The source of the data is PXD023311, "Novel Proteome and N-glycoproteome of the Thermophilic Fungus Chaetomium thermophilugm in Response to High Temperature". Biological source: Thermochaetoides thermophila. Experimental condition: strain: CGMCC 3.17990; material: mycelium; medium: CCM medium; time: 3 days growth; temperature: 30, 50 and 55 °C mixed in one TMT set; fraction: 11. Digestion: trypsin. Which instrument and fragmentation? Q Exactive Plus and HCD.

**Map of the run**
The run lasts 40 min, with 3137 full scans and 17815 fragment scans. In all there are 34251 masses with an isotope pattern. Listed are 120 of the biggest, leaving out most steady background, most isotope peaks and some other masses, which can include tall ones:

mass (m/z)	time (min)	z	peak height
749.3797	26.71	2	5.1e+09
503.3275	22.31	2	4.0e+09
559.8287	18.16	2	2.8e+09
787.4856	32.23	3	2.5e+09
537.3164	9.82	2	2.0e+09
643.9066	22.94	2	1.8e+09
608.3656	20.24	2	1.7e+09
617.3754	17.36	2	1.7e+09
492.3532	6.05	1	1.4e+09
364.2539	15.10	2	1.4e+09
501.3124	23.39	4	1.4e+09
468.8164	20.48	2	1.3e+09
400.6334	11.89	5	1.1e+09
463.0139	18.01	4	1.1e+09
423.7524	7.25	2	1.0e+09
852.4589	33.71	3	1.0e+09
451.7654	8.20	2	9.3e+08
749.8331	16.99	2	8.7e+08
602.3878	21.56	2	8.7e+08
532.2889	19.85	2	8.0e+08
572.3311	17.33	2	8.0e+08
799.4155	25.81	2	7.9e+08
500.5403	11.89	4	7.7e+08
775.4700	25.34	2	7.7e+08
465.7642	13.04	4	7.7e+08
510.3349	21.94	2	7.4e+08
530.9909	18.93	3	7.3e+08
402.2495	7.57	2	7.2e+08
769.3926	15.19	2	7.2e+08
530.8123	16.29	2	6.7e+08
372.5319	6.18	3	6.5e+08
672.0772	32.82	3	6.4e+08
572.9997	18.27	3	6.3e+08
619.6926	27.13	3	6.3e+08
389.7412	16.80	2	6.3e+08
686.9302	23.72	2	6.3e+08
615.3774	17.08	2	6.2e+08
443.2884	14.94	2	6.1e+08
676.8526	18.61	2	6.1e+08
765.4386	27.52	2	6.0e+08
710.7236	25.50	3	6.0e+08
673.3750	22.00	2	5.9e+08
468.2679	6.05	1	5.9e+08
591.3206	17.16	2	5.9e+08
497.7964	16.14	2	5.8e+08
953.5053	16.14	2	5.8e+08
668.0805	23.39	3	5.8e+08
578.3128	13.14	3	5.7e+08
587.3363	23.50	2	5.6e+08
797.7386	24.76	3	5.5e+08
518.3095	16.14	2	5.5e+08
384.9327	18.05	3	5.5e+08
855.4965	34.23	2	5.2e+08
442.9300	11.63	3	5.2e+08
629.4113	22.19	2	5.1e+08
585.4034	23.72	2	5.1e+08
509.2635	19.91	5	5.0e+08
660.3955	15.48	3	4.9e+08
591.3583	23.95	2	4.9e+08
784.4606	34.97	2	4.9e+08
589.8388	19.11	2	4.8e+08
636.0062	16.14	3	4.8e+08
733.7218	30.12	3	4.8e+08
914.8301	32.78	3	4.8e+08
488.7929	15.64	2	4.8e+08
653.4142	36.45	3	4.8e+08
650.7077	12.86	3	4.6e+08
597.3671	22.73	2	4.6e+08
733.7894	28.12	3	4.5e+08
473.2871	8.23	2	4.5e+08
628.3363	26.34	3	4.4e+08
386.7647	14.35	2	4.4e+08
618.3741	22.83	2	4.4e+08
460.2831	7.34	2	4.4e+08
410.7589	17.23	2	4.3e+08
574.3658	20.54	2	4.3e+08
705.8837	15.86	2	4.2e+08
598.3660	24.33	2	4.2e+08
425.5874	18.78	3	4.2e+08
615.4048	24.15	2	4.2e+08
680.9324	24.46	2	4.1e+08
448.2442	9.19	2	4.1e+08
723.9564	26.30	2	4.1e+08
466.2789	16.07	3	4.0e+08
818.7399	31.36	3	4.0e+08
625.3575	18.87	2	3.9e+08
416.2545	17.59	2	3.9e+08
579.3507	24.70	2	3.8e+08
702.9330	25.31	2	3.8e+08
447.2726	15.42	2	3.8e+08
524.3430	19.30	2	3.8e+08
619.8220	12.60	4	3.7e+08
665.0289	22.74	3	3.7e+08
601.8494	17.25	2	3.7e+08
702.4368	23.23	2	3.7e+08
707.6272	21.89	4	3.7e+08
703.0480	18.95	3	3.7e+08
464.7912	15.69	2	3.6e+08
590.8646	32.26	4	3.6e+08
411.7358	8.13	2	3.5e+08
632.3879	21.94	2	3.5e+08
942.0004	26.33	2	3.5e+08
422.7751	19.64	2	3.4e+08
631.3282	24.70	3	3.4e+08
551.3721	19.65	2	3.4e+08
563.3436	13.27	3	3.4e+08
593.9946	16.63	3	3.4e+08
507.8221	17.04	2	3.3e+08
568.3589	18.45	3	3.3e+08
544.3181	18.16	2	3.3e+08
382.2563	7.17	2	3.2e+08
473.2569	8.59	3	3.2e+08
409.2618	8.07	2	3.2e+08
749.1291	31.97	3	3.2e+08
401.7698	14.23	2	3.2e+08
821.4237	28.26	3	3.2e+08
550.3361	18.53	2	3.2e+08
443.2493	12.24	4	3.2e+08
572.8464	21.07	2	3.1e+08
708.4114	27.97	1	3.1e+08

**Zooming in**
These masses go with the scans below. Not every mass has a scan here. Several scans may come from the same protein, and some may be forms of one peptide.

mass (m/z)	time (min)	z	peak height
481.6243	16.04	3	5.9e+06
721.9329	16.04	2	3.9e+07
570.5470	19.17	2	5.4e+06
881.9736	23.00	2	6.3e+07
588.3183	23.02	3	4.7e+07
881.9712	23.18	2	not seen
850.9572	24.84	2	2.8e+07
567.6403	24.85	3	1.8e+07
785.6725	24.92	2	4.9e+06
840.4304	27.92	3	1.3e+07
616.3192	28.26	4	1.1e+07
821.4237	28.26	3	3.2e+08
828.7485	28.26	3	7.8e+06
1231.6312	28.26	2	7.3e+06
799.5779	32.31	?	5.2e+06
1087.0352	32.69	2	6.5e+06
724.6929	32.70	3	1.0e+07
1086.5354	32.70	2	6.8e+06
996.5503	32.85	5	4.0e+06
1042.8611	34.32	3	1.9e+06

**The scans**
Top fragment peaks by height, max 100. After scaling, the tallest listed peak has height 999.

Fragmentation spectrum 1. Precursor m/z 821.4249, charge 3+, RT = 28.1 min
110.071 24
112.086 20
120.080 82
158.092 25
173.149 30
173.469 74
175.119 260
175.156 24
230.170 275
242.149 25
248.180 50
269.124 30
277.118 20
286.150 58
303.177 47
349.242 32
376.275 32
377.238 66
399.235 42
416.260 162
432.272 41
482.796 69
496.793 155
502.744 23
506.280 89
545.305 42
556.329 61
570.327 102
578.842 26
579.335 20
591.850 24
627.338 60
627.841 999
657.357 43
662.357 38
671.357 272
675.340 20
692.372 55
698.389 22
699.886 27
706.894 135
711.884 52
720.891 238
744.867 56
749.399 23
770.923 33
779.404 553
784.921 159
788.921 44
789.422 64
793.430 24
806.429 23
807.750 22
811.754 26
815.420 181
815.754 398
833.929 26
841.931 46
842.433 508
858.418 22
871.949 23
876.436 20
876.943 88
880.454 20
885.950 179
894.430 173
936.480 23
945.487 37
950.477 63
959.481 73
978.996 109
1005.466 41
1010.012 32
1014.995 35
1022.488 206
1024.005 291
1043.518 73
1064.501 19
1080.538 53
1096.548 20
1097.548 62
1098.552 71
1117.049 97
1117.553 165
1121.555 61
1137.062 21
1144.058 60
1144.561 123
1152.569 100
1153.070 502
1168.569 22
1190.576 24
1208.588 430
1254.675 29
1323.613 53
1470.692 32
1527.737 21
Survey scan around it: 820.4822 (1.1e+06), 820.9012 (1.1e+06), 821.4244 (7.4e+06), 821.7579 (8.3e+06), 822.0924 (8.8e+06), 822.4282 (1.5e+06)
Peak assignments:
mz,ion
175.119,y1
303.177,y2
416.260,y3
545.305,y4
692.372,y5
779.404,y6
894.430,y7
1022.488,y8
1121.555,y9
1208.588,y10
1323.613,y11
1470.692,y12
978.996,y14 2+
1043.518,y15 2+
377.238,b1
506.280,b2
432.272,b3 2+
496.793,b4 2+
570.327,b5 2+
1254.675,b6
627.841,b6 2+
671.357,b7 2+
720.891,b8 2+
784.921,b9 2+
842.433,b10 2+
885.950,b11 2+
959.481,b12 2+
1024.005,b13 2+
1080.538,b14 2+
158.092,y1-NH3
286.150,y2-NH3
399.235,y3-NH3
675.340,y5-NH3
1005.466,y8-NH3
502.744,y8-H2O 2+
1190.576,y10-H2O
662.357,b7-H2O 2+
711.884,b8-H2O 2+
876.943,b11-H2O 2+
950.477,b12-H2O 2+
1014.995,b13-H2O 2+
349.242,a1
815.420,prec-H2O 3+
815.754,prec-NH3 3+
242.149,internal LQ
277.118,internal EF
749.399,internal K(+229.16)EFD
112.086,imm R-NH3
120.080,imm F
230.170,cleaved tag
First choice: (+229.16)-FEK(+229.16)EFDSVQDSFELQR
Probability: 99%
Alternatives: none found
Protein: Cytochrome c oxidase subunit 6, mitochondrial (CTHT_0028390, G0S7J7, Chaetomium thermophilum)

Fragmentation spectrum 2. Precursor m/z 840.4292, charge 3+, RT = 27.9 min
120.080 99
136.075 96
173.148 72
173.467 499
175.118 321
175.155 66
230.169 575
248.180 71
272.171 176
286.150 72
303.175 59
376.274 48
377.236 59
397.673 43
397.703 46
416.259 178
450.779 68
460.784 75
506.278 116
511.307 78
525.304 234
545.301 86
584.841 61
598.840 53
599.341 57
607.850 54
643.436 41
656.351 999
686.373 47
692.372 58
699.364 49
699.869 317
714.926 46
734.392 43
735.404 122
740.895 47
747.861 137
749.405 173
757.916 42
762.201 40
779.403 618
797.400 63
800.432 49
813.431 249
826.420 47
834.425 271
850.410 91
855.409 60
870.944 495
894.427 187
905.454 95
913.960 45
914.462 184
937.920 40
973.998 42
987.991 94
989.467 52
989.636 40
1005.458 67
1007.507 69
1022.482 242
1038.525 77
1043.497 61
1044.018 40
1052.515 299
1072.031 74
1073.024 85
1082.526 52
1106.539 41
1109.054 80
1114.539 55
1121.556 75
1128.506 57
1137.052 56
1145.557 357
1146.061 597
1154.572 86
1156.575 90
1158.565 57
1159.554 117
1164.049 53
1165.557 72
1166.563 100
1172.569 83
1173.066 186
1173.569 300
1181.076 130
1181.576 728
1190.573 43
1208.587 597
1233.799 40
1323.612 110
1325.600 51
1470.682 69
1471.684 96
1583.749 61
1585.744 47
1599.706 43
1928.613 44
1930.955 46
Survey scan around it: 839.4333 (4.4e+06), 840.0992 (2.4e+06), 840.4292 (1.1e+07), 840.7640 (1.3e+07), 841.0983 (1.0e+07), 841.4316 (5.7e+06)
Peak assignments:
mz,ion
175.118,y1
303.175,y2
416.259,y3
545.301,y4
692.372,y5
779.403,y6
894.427,y7
1022.482,y8
1121.556,y9
1208.587,y10
1323.612,y11
1470.682,y12
1007.507,y14 2+
1072.031,y15 2+
377.236,b1
506.278,b2
525.304,b4 2+
598.840,b5 2+
656.351,b6 2+
699.869,b7 2+
749.405,b8 2+
813.431,b9 2+
870.944,b10 2+
914.462,b11 2+
987.991,b12 2+
1052.515,b13 2+
1109.054,b14 2+
286.150,y2-NH3
1005.458,y8-NH3
1190.573,y10-H2O
740.895,b8-NH3 2+
905.454,b11-H2O 2+
1043.497,b13-H2O 2+
834.425,prec-H2O 3+
120.080,imm F
230.169,cleaved tag
599.341,b5 2+ isotope
1471.684,y12 isotope
First choice: (+229.16)-FEK(+229.16)E(+57.02)FDSVQDSFELQR
Probability: 50%
Alternatives: (+229.16)-FE(+57.02)K(+229.16)EFDSVQDSFELQR - 25%
Positional isomers that this scan does not fully resolve.
Protein: Cytochrome c oxidase subunit 6, mitochondrial (CTHT_0028390, G0S7J7, Chaetomium thermophilum), if the peptide is right

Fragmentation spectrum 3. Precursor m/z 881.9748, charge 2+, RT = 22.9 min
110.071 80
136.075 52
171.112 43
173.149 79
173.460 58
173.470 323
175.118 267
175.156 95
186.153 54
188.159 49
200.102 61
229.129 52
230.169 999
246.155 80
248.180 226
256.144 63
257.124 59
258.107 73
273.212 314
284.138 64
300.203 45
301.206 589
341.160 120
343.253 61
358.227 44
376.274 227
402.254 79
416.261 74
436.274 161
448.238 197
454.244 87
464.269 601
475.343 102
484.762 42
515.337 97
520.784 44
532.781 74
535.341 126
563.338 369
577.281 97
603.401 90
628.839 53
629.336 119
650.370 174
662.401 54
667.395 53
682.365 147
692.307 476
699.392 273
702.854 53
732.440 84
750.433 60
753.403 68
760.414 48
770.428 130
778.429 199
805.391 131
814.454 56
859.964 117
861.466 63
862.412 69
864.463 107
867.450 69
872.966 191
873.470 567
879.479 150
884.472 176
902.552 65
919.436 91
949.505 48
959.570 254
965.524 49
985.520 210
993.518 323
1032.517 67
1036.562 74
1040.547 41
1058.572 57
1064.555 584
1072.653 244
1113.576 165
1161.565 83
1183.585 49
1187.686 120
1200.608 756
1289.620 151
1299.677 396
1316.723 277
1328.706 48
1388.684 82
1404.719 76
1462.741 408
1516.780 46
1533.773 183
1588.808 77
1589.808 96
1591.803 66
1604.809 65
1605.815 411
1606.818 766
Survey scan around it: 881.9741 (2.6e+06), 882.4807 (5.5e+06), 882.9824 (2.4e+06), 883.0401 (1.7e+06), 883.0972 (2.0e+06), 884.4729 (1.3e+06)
Peak assignments:
mz,ion
175.118,y1
246.155,y2
416.261,y4
699.392,y6
770.428,y7
884.472,y8
985.520,y9
1113.576,y10
1200.608,y11
1299.677,y12
1462.741,y13
301.206,b1
464.269,b2
563.338,b3
650.370,b4
778.429,b5
879.479,b6
993.518,b7
1064.555,b8
1404.719,b11
229.129,y2-NH3
682.365,y6-NH3
753.403,y7-NH3
867.450,y8-NH3
1183.585,y11-NH3
760.414,b5-H2O
861.466,b6-H2O
273.212,a1
436.274,a2
535.341,a3
750.433,a5
965.524,a7
1036.562,a8
872.966,prec-H2O 2+
171.112,internal GI
256.144,internal PW-CO
284.138,internal PW
341.160,internal PWG
454.244,internal PWGI
136.075,imm Y
230.169,cleaved tag
First choice: (+229.16)-AYVSQTNAPWGIAR
Probability: 99%
Alternatives: none found
Protein: Alkaline protease-like protein (CTHT_0040330, G0S9Y5, Chaetomium thermophilum)

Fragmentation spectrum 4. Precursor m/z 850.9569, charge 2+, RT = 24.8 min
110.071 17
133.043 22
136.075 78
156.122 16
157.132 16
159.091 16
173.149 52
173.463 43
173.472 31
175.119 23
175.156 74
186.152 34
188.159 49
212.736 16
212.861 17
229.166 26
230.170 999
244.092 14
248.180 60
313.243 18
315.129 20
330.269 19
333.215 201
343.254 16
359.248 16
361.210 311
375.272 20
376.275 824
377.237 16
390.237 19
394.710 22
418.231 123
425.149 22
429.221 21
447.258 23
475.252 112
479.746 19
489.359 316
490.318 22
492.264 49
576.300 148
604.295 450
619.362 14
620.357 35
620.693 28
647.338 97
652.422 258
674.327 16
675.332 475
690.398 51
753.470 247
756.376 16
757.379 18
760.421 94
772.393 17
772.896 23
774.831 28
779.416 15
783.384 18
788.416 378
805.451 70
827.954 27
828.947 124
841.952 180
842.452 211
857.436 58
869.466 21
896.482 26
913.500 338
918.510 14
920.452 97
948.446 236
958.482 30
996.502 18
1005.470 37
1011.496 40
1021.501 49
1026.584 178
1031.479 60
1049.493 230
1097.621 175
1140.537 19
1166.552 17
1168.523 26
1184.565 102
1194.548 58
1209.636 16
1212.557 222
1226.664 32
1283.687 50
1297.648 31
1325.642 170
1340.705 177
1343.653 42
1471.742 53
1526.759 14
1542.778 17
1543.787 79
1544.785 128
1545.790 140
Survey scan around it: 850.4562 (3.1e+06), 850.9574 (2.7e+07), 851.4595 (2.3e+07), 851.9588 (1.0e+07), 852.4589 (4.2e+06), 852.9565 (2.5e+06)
Peak assignments:
mz,ion
376.275,y1
489.359,y2
652.422,y3
753.470,y4
913.500,y5
1026.584,y6
1097.621,y7
1226.664,y8
1283.687,y9
1340.705,y10
361.210,b1
418.231,b2
475.252,b3
604.295,b4
675.332,b5
788.416,b6
948.446,b7
1049.493,b8
1212.557,b9
1325.642,b10
359.248,y1-NH3
1209.636,y8-NH3
1031.479,b8-H2O
1194.548,b9-H2O
333.215,a1
390.237,a2
447.258,a3
576.300,a4
647.338,a5
760.421,a6
920.452,a7
1021.501,a8
1184.565,a9
1297.648,a10
841.952,prec-H2O 2+
842.452,prec-NH3 2+
244.092,internal GGE
315.129,internal GGEA
425.149,internal C(+57.02)TY
133.043,imm C(cam)
136.075,imm Y
230.170,cleaved tag
First choice: (+229.16)-MGGEALC(+57.02)TYIK(+229.16)
Probability: 99%
Alternatives: none found
Protein: Alkaline protease-like protein (CTHT_0040330, G0S9Y5, Chaetomium thermophilum)

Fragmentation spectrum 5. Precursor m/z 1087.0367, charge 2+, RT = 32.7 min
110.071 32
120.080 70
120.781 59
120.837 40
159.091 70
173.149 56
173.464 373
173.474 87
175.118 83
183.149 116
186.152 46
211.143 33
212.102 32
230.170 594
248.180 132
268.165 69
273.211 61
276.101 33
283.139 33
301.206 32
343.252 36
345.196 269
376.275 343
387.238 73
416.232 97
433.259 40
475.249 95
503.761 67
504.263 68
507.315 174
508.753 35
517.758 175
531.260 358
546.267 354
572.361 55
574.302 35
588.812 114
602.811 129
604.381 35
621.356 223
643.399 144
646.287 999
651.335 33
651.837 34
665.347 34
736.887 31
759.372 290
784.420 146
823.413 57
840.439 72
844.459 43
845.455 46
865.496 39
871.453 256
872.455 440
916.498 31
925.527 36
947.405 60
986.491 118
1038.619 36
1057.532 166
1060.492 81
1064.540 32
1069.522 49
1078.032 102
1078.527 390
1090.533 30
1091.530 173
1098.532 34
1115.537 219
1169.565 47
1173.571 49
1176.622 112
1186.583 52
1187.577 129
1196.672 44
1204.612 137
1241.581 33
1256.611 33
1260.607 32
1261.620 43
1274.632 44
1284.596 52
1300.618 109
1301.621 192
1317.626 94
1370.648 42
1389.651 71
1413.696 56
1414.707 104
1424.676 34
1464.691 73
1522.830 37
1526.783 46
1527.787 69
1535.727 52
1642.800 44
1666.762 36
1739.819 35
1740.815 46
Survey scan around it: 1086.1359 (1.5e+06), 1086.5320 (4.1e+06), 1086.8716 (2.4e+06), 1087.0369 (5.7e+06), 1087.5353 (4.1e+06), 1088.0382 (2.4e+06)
Peak assignments:
mz,ion
376.275,y1
507.315,y2
621.356,y3
784.420,y4
871.453,y5
1057.532,y6
1186.583,y7
1300.618,y8
1413.696,y9
1526.783,y10
345.196,b1
416.232,b2
531.260,b3
646.287,b4
759.372,b5
872.455,b6
986.491,b7
1115.537,b8
1301.621,b9
1739.819,y12-NH3
1284.596,b9-NH3
1370.648,b10-H2O
844.459,a6
1078.032,prec-NH3 2+
159.091,imm W
230.170,cleaved tag
845.455,a6 isotope
1078.527,prec-NH3 2+ isotope
1187.577,y7 isotope
1414.707,y9 isotope
1527.787,y10 isotope
1740.815,y12-NH3 isotope
First choice: (+229.16)-DADDILNEWSYNMK(+229.16) isolated at M+1
Probability: 99%
Alternatives: none found
Protein: 26S proteasome regulatory subunit rpn5-like protein (CTHT_0014020, G0S1L4, Chaetomium thermophilum)

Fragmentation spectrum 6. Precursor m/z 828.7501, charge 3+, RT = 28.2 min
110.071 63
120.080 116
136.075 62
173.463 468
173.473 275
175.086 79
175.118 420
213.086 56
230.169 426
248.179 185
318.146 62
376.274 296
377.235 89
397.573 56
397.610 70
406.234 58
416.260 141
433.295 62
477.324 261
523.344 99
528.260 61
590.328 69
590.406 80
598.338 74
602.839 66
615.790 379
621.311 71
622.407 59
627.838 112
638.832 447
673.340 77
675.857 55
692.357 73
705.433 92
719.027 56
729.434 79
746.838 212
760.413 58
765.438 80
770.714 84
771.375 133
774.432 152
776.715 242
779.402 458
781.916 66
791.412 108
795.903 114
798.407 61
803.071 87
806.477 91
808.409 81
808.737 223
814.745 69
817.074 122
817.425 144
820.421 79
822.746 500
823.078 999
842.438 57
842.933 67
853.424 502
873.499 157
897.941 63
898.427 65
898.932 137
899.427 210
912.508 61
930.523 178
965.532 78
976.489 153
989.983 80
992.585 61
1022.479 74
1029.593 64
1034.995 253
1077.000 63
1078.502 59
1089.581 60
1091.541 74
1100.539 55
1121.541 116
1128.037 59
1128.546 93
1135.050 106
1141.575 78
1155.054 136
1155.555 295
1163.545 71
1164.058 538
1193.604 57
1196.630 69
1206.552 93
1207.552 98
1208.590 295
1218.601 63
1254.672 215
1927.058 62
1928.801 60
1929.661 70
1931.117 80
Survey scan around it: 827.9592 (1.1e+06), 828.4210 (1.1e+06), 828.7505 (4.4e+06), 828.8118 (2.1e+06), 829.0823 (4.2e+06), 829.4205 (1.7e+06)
Compared with scan 1, the neutral mass is about 21.98 Da heavier. Recurring here: that scan's b1, y1, y3, y6, y8, y9 and y10. Moved by the same mass, divided by the ion's charge: that scan's b6 2+ to 638.832, b9 2+ to 795.903, b10 2+ to 853.424, b13 2+ to 1034.995, b14 2+ to 1091.541.
Peak assignments:
mz,ion
175.118,y1
416.260,y3
779.402,y6
1022.479,y8
1121.541,y9
1208.590,y10
746.838,y12 2+
989.983,y14 2+
377.235,b1
992.585,b4
638.832,b6 2+
795.903,b9 2+
853.424,b10 2+
1034.995,b13 2+
1091.541,b14 2+
1155.555,b15 2+
673.340,b7-H2O 2+
822.746,prec-H2O 3+
823.078,prec-NH3 3+
120.080,imm F
230.169,cleaved tag
First choice: (+229.16)-FEK(+229.16)EFDSVQDSFELQR, carrying a sodium ion in place of a proton (+21.982 Da) at an undetermined site
Probability: 90%
Alternatives: none found
Protein: Cytochrome c oxidase subunit 6, mitochondrial (CTHT_0028390, G0S7J7, Chaetomium thermophilum)

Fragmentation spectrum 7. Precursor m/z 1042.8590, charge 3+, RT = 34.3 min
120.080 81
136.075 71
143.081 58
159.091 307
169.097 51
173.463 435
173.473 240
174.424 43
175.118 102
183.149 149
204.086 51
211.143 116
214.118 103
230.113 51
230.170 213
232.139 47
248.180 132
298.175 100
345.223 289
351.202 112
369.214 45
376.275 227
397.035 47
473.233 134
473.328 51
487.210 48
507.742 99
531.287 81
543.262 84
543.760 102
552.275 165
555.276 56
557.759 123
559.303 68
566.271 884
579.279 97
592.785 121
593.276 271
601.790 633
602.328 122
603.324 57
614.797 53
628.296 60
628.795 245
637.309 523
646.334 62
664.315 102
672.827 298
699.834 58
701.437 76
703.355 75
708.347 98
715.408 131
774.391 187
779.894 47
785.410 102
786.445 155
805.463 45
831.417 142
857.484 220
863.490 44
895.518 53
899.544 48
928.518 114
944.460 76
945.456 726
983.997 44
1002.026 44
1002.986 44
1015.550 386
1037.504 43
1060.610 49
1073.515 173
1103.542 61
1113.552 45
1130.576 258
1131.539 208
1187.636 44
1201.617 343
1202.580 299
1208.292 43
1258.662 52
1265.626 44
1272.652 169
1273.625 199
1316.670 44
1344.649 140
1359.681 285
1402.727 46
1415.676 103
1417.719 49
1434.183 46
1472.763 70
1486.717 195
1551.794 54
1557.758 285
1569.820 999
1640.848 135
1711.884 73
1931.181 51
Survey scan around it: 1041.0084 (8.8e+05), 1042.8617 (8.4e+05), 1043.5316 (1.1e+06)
Peak assignments:
mz,ion
175.118,y1
232.139,y2
345.223,y3
531.287,y5
602.328,y6
715.408,y7
786.445,y8
857.484,y9
928.518,y10
1015.550,y11
1130.576,y12
1201.617,y13
1272.652,y14
1359.681,y15
1472.763,y16
1569.820,y17
785.410,y17 2+
1640.848,y18
1711.884,y19
559.303,b5
646.334,b6
703.355,b7
774.391,b8
831.417,b9
945.456,b10
1131.539,b11
1202.580,b12
1344.649,b14
1415.676,b15
1486.717,b16
1557.758,b17
1113.552,y12-NH3
1551.794,y17-H2O
1103.542,a11
143.081,internal AA
169.097,internal AP
183.149,internal PL-CO
211.143,internal PL
214.118,internal AAA
230.113,internal SAA
298.175,internal PLS
369.214,internal APLS
555.276,internal PLSAAD
159.091,imm W
230.170,cleaved tag
First choice: (+229.16)-AGSGGSGAGNWAAAAAAPLSAADSAAAIAADLGR
Probability: 99%
Alternatives: none found
Protein: RING-type E3 ubiquitin transferase (CTHT_0000320, G0RXT5, Chaetomium thermophilum)

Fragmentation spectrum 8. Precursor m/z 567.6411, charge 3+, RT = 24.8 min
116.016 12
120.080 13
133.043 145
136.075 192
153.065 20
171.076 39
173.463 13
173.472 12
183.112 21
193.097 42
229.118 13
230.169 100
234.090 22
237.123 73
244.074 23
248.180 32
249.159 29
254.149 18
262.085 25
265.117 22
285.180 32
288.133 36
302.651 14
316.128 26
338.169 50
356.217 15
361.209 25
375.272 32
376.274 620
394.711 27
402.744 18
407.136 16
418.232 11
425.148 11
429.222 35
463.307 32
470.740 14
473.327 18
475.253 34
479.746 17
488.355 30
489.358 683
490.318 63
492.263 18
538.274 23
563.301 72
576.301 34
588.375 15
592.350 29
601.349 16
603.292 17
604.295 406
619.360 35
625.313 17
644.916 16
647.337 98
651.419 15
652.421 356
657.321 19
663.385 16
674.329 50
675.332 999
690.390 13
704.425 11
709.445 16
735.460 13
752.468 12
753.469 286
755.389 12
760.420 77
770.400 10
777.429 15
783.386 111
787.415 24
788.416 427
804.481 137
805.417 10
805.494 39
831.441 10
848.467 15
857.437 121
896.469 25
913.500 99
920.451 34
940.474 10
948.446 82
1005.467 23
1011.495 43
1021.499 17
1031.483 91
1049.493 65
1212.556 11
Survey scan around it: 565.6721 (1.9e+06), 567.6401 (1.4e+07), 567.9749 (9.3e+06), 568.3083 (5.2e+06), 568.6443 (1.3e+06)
The same neutral mass as scan 4, at another charge and at about the same time. Recurring here: that scan's b7, b8, b9, y1, y2, y3, y4 and y5.
Peak assignments:
mz,ion
376.274,y1
489.358,y2
652.421,y3
753.469,y4
913.500,y5
361.209,b1
418.232,b2
475.253,b3
604.295,b4
675.332,b5
788.416,b6
948.446,b7
1049.493,b8
1212.556,b9
735.460,y4-H2O
896.469,y5-NH3
657.321,b5-H2O
770.400,b6-H2O
1031.483,b8-H2O
576.301,a4
647.337,a5
760.420,a6
920.451,a7
1021.499,a8
234.090,internal C(+57.02)T-CO
237.123,internal TY-CO
244.074,internal C(+57.02)T-H2O
262.085,internal C(+57.02)T
265.117,internal TY
407.136,internal C(+57.02)TY-H2O
425.148,internal C(+57.02)TY
133.043,imm C(cam)
136.075,imm Y
230.169,cleaved tag
First choice: (+229.16)-MGGEALC(+57.02)TYIK(+229.16)
Probability: 99%
Alternatives: none found
Protein: Alkaline protease-like protein (CTHT_0040330, G0S9Y5, Chaetomium thermophilum)

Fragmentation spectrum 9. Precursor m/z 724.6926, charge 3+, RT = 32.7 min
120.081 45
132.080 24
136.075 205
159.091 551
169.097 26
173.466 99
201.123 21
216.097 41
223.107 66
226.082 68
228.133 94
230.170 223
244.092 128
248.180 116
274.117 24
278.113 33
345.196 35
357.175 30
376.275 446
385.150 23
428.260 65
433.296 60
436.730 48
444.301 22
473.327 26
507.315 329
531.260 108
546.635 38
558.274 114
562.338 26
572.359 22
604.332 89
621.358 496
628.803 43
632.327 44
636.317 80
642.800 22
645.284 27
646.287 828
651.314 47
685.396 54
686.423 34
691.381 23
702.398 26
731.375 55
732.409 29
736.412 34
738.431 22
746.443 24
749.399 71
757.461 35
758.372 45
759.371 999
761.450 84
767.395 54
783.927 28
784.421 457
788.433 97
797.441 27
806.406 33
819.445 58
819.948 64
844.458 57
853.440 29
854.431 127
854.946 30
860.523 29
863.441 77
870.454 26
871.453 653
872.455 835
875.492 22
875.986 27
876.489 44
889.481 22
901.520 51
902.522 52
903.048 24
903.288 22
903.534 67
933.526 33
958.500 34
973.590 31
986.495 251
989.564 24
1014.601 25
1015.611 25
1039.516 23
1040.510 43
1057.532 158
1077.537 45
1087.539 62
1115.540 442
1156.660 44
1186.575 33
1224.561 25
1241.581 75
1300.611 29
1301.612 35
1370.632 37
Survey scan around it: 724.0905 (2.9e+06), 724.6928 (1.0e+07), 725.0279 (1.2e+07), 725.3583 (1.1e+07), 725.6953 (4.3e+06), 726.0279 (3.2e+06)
Peak assignments:
mz,ion
376.275,y1
507.315,y2
621.358,y3
784.421,y4
871.453,y5
1057.532,y6
1186.575,y7
1300.611,y8
345.196,b1
531.260,b3
646.287,b4
759.371,b5
872.455,b6
986.495,b7
1115.540,b8
1301.612,b9
604.332,y3-NH3
767.395,y4-NH3
853.440,y5-H2O
1039.516,y6-H2O
1040.510,y6-NH3
1370.632,b10-H2O
731.375,a5
844.458,a6
958.500,a7
1087.539,a8
216.097,internal NE-CO
226.082,internal NE-H2O
228.133,internal LN
244.092,internal NE
274.117,internal WS
278.113,internal YN
357.175,internal LNE
136.075,imm Y
159.091,imm W
230.170,cleaved tag
First choice: (+229.16)-DADDILNEWSYNMK(+229.16)
Probability: 99%
Alternatives: none found
Protein: 26S proteasome regulatory subunit rpn5-like protein (CTHT_0014020, G0S1L4, Chaetomium thermophilum)

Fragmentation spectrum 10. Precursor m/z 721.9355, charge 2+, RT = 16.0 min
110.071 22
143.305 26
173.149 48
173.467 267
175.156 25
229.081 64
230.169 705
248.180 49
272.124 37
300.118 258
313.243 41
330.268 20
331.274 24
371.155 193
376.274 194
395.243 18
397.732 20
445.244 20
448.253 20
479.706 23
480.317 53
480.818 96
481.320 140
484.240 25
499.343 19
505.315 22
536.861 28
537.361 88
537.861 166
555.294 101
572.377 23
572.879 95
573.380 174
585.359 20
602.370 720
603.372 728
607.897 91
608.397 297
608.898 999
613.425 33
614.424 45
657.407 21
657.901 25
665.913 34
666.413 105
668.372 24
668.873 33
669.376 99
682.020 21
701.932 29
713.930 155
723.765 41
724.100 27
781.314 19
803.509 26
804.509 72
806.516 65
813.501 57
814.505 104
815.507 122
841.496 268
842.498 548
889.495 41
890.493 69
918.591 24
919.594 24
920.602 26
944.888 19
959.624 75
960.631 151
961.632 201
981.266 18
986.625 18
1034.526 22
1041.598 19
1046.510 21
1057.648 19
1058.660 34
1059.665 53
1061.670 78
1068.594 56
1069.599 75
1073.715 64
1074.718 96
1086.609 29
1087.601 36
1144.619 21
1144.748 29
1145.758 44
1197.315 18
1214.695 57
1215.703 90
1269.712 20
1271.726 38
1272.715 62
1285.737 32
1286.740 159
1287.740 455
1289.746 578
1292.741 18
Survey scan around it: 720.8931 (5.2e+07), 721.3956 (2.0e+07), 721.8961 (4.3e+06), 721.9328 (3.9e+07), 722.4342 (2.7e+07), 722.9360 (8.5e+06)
Peak assignments:
mz,ion
376.274,y1
505.315,y2
602.370,y3
959.624,y4
480.317,y4 2+
536.861,y5 2+
572.377,y6 2+
607.897,y7 2+
229.081,b2
300.118,b3
371.155,b4
484.240,b5
841.496,b6
272.124,a3
813.501,a6
230.169,cleaved tag
First choice: (+42.01)-ADAALK(+229.16)PEK(+229.16)
Probability: 99%
Alternatives: none found
Protein: 26S proteasome regulatory subunit rpn5-like protein (CTHT_0014020, G0S1L4, Chaetomium thermophilum)

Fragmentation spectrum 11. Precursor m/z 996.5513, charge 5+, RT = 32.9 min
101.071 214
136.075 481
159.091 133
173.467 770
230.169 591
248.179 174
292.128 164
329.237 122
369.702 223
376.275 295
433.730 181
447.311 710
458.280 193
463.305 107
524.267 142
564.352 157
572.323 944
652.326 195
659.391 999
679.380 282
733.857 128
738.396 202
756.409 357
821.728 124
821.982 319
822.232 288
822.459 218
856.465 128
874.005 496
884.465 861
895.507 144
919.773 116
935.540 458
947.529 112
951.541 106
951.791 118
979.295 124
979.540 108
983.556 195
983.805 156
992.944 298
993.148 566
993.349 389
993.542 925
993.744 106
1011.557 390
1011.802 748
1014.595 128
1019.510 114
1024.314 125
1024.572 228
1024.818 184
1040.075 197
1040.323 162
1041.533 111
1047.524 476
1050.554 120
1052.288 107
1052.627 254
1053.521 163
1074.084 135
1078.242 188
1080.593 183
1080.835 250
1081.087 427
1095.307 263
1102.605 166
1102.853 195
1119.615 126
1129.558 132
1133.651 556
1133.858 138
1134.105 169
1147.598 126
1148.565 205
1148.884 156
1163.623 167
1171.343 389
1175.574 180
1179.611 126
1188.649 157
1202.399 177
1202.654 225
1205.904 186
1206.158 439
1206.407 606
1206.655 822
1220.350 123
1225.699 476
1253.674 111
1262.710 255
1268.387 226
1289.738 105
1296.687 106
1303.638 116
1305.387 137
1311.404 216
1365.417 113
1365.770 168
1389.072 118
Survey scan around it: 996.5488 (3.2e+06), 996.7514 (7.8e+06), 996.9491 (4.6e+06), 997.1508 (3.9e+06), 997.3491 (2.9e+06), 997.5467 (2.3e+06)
Peak assignments:
mz,ion
376.275,y1
447.311,y2
659.391,y4
822.459,y5
935.540,y6
1050.554,y7
1179.611,y8
874.005,y11 2+
895.507,y19 3+
1014.595,y20 3+
1052.288,y21 3+
1095.307,y22 3+
1133.651,y23 3+
1171.343,y24 3+
1225.699,y25 3+
1268.387,y26 3+
1365.417,y28 3+
329.237,b1
458.280,b2
572.323,b3
756.409,b5
884.465,b6
1047.524,b7
1175.574,b8
1303.638,b9
1147.598,b15 2+
738.396,b5-H2O
856.465,a6
992.944,prec-NH3 5+
101.071,imm Q
136.075,imm Y
230.169,cleaved tag
993.148,prec-NH3 5+ isotope
993.349,prec-NH3 5+ 2nd isotope
993.542,prec-NH3 5+ 3rd isotope
1052.627,y21 3+ isotope
First choice: (+229.16)-VENPSQYQQYLDELK(+229.16)PLREELSIPLK(+229.16)EDLYPDAK(+229.16) isolated at M+1
Probability: 99%
Alternatives: none found
Protein: Cytochrome c oxidase subunit 6, mitochondrial (CTHT_0028390, G0S7J7, Chaetomium thermophilum)

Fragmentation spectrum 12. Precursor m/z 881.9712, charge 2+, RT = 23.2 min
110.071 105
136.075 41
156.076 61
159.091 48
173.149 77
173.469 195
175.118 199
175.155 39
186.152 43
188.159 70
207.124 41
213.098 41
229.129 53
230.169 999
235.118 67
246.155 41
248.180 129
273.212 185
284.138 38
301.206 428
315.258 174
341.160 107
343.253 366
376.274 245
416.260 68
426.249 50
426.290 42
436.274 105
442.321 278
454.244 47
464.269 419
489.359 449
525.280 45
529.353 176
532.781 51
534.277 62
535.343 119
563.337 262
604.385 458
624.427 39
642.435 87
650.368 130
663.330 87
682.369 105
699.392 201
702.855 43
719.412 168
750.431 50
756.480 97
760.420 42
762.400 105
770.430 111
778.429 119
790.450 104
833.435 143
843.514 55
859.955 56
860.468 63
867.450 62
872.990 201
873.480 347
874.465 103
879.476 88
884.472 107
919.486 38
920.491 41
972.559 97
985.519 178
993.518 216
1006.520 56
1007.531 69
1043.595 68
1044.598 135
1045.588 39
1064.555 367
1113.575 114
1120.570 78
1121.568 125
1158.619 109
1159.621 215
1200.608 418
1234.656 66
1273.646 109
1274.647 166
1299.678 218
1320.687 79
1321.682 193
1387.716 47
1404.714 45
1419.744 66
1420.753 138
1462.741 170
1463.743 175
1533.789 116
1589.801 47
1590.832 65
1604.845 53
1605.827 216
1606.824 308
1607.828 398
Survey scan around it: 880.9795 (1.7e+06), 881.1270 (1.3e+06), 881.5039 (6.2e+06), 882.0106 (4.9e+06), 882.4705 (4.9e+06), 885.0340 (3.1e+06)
The same precursor as scan 3 and at about the same time. Recurring here: scan 3's y6, y7, y8, y9, y10, y11, y12 and y13.
Peak assignments:
mz,ion
175.118,y1
246.155,y2
416.260,y4
699.392,y6
770.430,y7
884.472,y8
985.519,y9
1113.575,y10
1200.608,y11
1299.678,y12
1462.741,y13
301.206,b1
464.269,b2
563.337,b3
650.368,b4
778.429,b5
879.476,b6
993.518,b7
1064.555,b8
1404.714,b11
229.129,y2-NH3
682.369,y6-NH3
867.450,y8-NH3
760.420,b5-H2O
273.212,a1
436.274,a2
535.343,a3
750.431,a5
341.160,internal PWG
454.244,internal PWGI
525.280,internal PWGIA
136.075,imm Y
159.091,imm W
230.169,cleaved tag
1463.743,y13 isotope
First choice: (+229.16)-AYVSQTNAPWGIAR
Probability: 99%
Alternatives: none found
Protein: Alkaline protease-like protein (CTHT_0040330, G0S9Y5, Chaetomium thermophilum)

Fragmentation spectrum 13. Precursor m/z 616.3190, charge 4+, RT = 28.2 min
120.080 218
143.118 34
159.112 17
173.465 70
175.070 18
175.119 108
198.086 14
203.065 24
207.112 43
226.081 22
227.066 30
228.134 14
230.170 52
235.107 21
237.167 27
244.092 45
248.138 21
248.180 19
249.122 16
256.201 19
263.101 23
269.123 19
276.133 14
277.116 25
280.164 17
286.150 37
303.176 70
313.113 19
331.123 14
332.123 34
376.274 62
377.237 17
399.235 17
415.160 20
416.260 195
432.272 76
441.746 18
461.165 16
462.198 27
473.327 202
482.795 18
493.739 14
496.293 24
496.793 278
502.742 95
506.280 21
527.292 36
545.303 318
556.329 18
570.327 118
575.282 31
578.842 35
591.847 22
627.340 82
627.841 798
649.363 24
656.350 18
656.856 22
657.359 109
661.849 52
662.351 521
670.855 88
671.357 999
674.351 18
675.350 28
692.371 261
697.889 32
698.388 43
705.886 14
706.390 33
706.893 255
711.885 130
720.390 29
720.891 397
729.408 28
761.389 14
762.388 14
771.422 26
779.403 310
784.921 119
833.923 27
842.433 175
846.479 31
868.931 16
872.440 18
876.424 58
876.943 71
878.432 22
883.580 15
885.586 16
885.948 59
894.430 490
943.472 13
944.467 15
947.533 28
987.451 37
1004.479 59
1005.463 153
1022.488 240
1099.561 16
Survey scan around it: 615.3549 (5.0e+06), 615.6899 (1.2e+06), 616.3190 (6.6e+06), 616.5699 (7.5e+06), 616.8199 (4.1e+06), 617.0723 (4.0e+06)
Same neutral mass as scan 1, at another charge and at about the same time. The peaks in common include scan 1's y1, y2, y3, y4, y5, y6, y7 and y8.
Peak assignments:
mz,ion
175.119,y1
303.176,y2
416.260,y3
545.303,y4
692.371,y5
779.403,y6
894.430,y7
1022.488,y8
377.237,b1
506.280,b2
432.272,b3 2+
496.793,b4 2+
570.327,b5 2+
627.841,b6 2+
671.357,b7 2+
720.891,b8 2+
784.921,b9 2+
842.433,b10 2+
885.948,b11 2+
286.150,y2-NH3
399.235,y3-NH3
527.292,y4-H2O
675.350,y5-NH3
761.389,y6-H2O
876.424,y7-H2O
1004.479,y8-H2O
1005.463,y8-NH3
502.742,y8-H2O 2+
662.351,b7-H2O 2+
711.885,b8-H2O 2+
833.923,b10-NH3 2+
876.943,b11-H2O 2+
175.070,internal DS-CO
203.065,internal DS
207.112,internal SF-CO
228.134,internal VQ
235.107,internal SF
244.092,internal QD
249.122,internal EF-CO
263.101,internal FD
277.116,internal EF
313.113,internal QDS-H2O
331.123,internal QDS
120.080,imm F
230.170,cleaved tag
First choice: (+229.16)-FEK(+229.16)EFDSVQDSFELQR
Probability: 99%
Alternatives: none found
Protein: Cytochrome c oxidase subunit 6, mitochondrial (CTHT_0028390, G0S7J7, Chaetomium thermophilum)

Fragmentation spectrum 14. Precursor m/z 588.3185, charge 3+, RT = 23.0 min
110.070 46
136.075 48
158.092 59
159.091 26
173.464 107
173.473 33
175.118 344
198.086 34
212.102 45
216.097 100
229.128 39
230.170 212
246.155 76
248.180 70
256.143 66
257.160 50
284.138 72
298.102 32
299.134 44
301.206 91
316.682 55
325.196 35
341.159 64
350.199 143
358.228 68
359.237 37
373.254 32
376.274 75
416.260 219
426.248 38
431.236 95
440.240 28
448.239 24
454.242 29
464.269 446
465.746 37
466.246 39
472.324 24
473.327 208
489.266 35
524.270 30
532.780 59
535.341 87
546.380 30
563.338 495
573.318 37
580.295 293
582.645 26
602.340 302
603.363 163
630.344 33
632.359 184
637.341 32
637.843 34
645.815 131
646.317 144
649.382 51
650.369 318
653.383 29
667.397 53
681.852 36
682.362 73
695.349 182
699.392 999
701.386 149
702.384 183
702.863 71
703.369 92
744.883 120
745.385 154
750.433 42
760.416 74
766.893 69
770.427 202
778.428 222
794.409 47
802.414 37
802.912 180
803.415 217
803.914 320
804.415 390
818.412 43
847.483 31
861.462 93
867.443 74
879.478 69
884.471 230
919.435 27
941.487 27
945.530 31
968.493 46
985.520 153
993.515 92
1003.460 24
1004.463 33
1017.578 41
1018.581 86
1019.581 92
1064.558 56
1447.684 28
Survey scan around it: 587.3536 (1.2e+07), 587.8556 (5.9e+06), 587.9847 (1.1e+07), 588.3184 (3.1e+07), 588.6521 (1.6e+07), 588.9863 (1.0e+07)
The same neutral mass as scan 3, at another charge and at about the same time. Shared peaks include scan 3's b8, y1, y2, y4, y6, y7, y8 and y9.
Peak assignments:
mz,ion
175.118,y1
246.155,y2
359.237,y3
416.260,y4
602.340,y5
699.392,y6
350.199,y6 2+
770.427,y7
884.471,y8
985.520,y9
301.206,b1
464.269,b2
563.338,b3
650.369,b4
778.428,b5
879.478,b6
993.515,b7
1064.558,b8
158.092,y1-NH3
229.128,y2-NH3
682.362,y6-NH3
867.443,y8-NH3
968.493,y9-NH3
632.359,b4-H2O
760.416,b5-H2O
861.462,b6-H2O
535.341,a3
750.433,a5
582.645,prec-NH3 3+
198.086,internal SQ-H2O
216.097,internal SQ
256.143,internal PW-CO
284.138,internal PW
341.159,internal PWG
454.242,internal PWGI
136.075,imm Y
159.091,imm W
230.170,cleaved tag
First choice: (+229.16)-AYVSQTNAPWGIAR
Probability: 99%
Alternatives: none found
Protein: Alkaline protease-like protein (CTHT_0040330, G0S9Y5, Chaetomium thermophilum)

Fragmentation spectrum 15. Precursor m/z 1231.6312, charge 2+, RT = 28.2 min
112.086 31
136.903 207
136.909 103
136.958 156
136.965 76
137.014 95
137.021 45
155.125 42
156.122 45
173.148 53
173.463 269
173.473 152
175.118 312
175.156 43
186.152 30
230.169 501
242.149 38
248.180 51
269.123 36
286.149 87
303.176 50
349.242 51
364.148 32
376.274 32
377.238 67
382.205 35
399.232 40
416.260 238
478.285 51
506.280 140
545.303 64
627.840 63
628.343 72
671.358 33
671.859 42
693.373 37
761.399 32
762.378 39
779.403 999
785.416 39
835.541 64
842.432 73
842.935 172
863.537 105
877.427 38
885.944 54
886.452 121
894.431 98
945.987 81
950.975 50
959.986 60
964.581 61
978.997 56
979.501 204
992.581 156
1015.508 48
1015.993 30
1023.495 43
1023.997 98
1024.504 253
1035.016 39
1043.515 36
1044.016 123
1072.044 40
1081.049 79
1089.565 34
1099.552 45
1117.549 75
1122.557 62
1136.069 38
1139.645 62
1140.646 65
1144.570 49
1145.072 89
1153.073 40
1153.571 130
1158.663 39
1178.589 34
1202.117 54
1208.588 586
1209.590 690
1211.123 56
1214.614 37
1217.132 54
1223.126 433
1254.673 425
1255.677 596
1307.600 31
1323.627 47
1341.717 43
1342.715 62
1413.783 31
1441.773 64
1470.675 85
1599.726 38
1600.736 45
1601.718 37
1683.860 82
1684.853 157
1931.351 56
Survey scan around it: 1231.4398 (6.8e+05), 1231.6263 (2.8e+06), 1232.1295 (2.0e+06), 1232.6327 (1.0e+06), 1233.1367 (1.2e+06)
The same neutral mass as scan 13, at another charge and at about the same time. Recurring here: scan 13's b10 2+, b11 2+, y1, y2, y3, y4, y6 and y7.
Peak assignments:
mz,ion
175.118,y1
303.176,y2
416.260,y3
545.303,y4
779.403,y6
894.431,y7
1208.588,y10
1470.675,y12
1599.726,y13
978.997,y14 2+
1043.515,y15 2+
377.238,b1
506.280,b2
863.537,b3
992.581,b4
1139.645,b5
1254.673,b6
1341.717,b7
1683.860,b10
842.432,b10 2+
885.944,b11 2+
1023.997,b13 2+
1144.570,b15 2+
286.149,y2-NH3
399.232,y3-NH3
761.399,y6-H2O
762.378,y6-NH3
877.427,b11-NH3 2+
950.975,b12-NH3 2+
1136.069,b15-NH3 2+
349.242,a1
478.285,a2
835.541,a3
964.581,a4
1223.126,prec-NH3 2+
242.149,internal LQ
364.148,internal SFE
112.086,imm R-NH3
230.169,cleaved tag
1140.646,b5 isotope
1145.072,b15 2+ isotope
1209.590,y10 isotope
1255.677,b6 isotope
1342.715,b7 isotope
1600.736,y13 isotope
1684.853,b10 isotope
First choice: (+229.16)-FEK(+229.16)EFDSVQDSFELQR
Probability: 99%
Alternatives: none found
Protein: Cytochrome c oxidase subunit 6, mitochondrial (CTHT_0028390, G0S7J7, Chaetomium thermophilum)

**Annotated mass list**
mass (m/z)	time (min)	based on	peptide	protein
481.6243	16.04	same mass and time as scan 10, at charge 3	(+42.01)-ADAALK(+229.16)PEK(+229.16)	26S proteasome regulatory subunit rpn5-like protein (G0S1L4)
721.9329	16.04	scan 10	(+42.01)-ADAALK(+229.16)PEK(+229.16)	26S proteasome regulatory subunit rpn5-like protein (G0S1L4)
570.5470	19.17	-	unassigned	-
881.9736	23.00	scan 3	(+229.16)-AYVSQTNAPWGIAR	Alkaline protease-like protein (G0S9Y5)
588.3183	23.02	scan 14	(+229.16)-AYVSQTNAPWGIAR	Alkaline protease-like protein (G0S9Y5)
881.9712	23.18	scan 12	(+229.16)-AYVSQTNAPWGIAR	Alkaline protease-like protein (G0S9Y5)
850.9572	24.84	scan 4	(+229.16)-MGGEALC(+57.02)TYIK(+229.16)	Alkaline protease-like protein (G0S9Y5)
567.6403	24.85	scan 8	(+229.16)-MGGEALC(+57.02)TYIK(+229.16)	Alkaline protease-like protein (G0S9Y5)
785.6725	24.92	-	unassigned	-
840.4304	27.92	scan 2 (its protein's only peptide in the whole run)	(+229.16)-FEK(+229.16)E(+57.02)FDSVQDSFELQR (only a guess)	Cytochrome c oxidase subunit 6, mitochondrial (G0S7J7), if the peptide is right (rests on one peptide)
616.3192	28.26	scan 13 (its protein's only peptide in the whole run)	(+229.16)-FEK(+229.16)EFDSVQDSFELQR	Cytochrome c oxidase subunit 6, mitochondrial (G0S7J7) (rests on one peptide)
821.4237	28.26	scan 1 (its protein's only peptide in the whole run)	(+229.16)-FEK(+229.16)EFDSVQDSFELQR	Cytochrome c oxidase subunit 6, mitochondrial (G0S7J7) (rests on one peptide)
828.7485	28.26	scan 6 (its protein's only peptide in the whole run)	(+229.16)-FEK(+229.16)EFDSVQDSFELQR, carrying a sodium ion in place of a proton (+21.982 Da) at an undetermined site	Cytochrome c oxidase subunit 6, mitochondrial (G0S7J7) (rests on one peptide)
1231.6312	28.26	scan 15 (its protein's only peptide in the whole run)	(+229.16)-FEK(+229.16)EFDSVQDSFELQR	Cytochrome c oxidase subunit 6, mitochondrial (G0S7J7) (rests on one peptide)
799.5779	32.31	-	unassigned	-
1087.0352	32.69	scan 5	(+229.16)-DADDILNEWSYNMK(+229.16) isolated at M+1	26S proteasome regulatory subunit rpn5-like protein (G0S1L4)
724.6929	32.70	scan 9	(+229.16)-DADDILNEWSYNMK(+229.16)	26S proteasome regulatory subunit rpn5-like protein (G0S1L4)
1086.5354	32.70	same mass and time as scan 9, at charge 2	(+229.16)-DADDILNEWSYNMK(+229.16)	26S proteasome regulatory subunit rpn5-like protein (G0S1L4)
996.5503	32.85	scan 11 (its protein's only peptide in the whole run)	(+229.16)-VENPSQYQQYLDELK(+229.16)PLREELSIPLK(+229.16)EDLYPDAK(+229.16) isolated at M+1	Cytochrome c oxidase subunit 6, mitochondrial (G0S7J7) (rests on one peptide)
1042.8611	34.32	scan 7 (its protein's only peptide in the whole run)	(+229.16)-AGSGGSGAGNWAAAAAAPLSAADSAAAIAADLGR	RING-type E3 ubiquitin transferase (G0RXT5) (rests on one peptide)

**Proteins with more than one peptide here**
- Scans 1, 6, 11, 13 and 15: 2 peptides of Cytochrome c oxidase subunit 6, mitochondrial (CTHT_0028390, G0S7J7, Chaetomium thermophilum). These scans cover residues 61-76 and 120-153 of its 154 residues. Scan 2 may belong here too.
- Scans 3, 4, 8, 12 and 14: 2 peptides of Alkaline protease-like protein (CTHT_0040330, G0S9Y5, Chaetomium thermophilum). These scans cover residues 113-126 and 361-371 of its 399 residues.
- Scans 5, 9 and 10: 2 peptides of 26S proteasome regulatory subunit rpn5-like protein (CTHT_0014020, G0S1L4, Chaetomium thermophilum). These scans cover residues 2-10 and 441-454 of its 493 residues.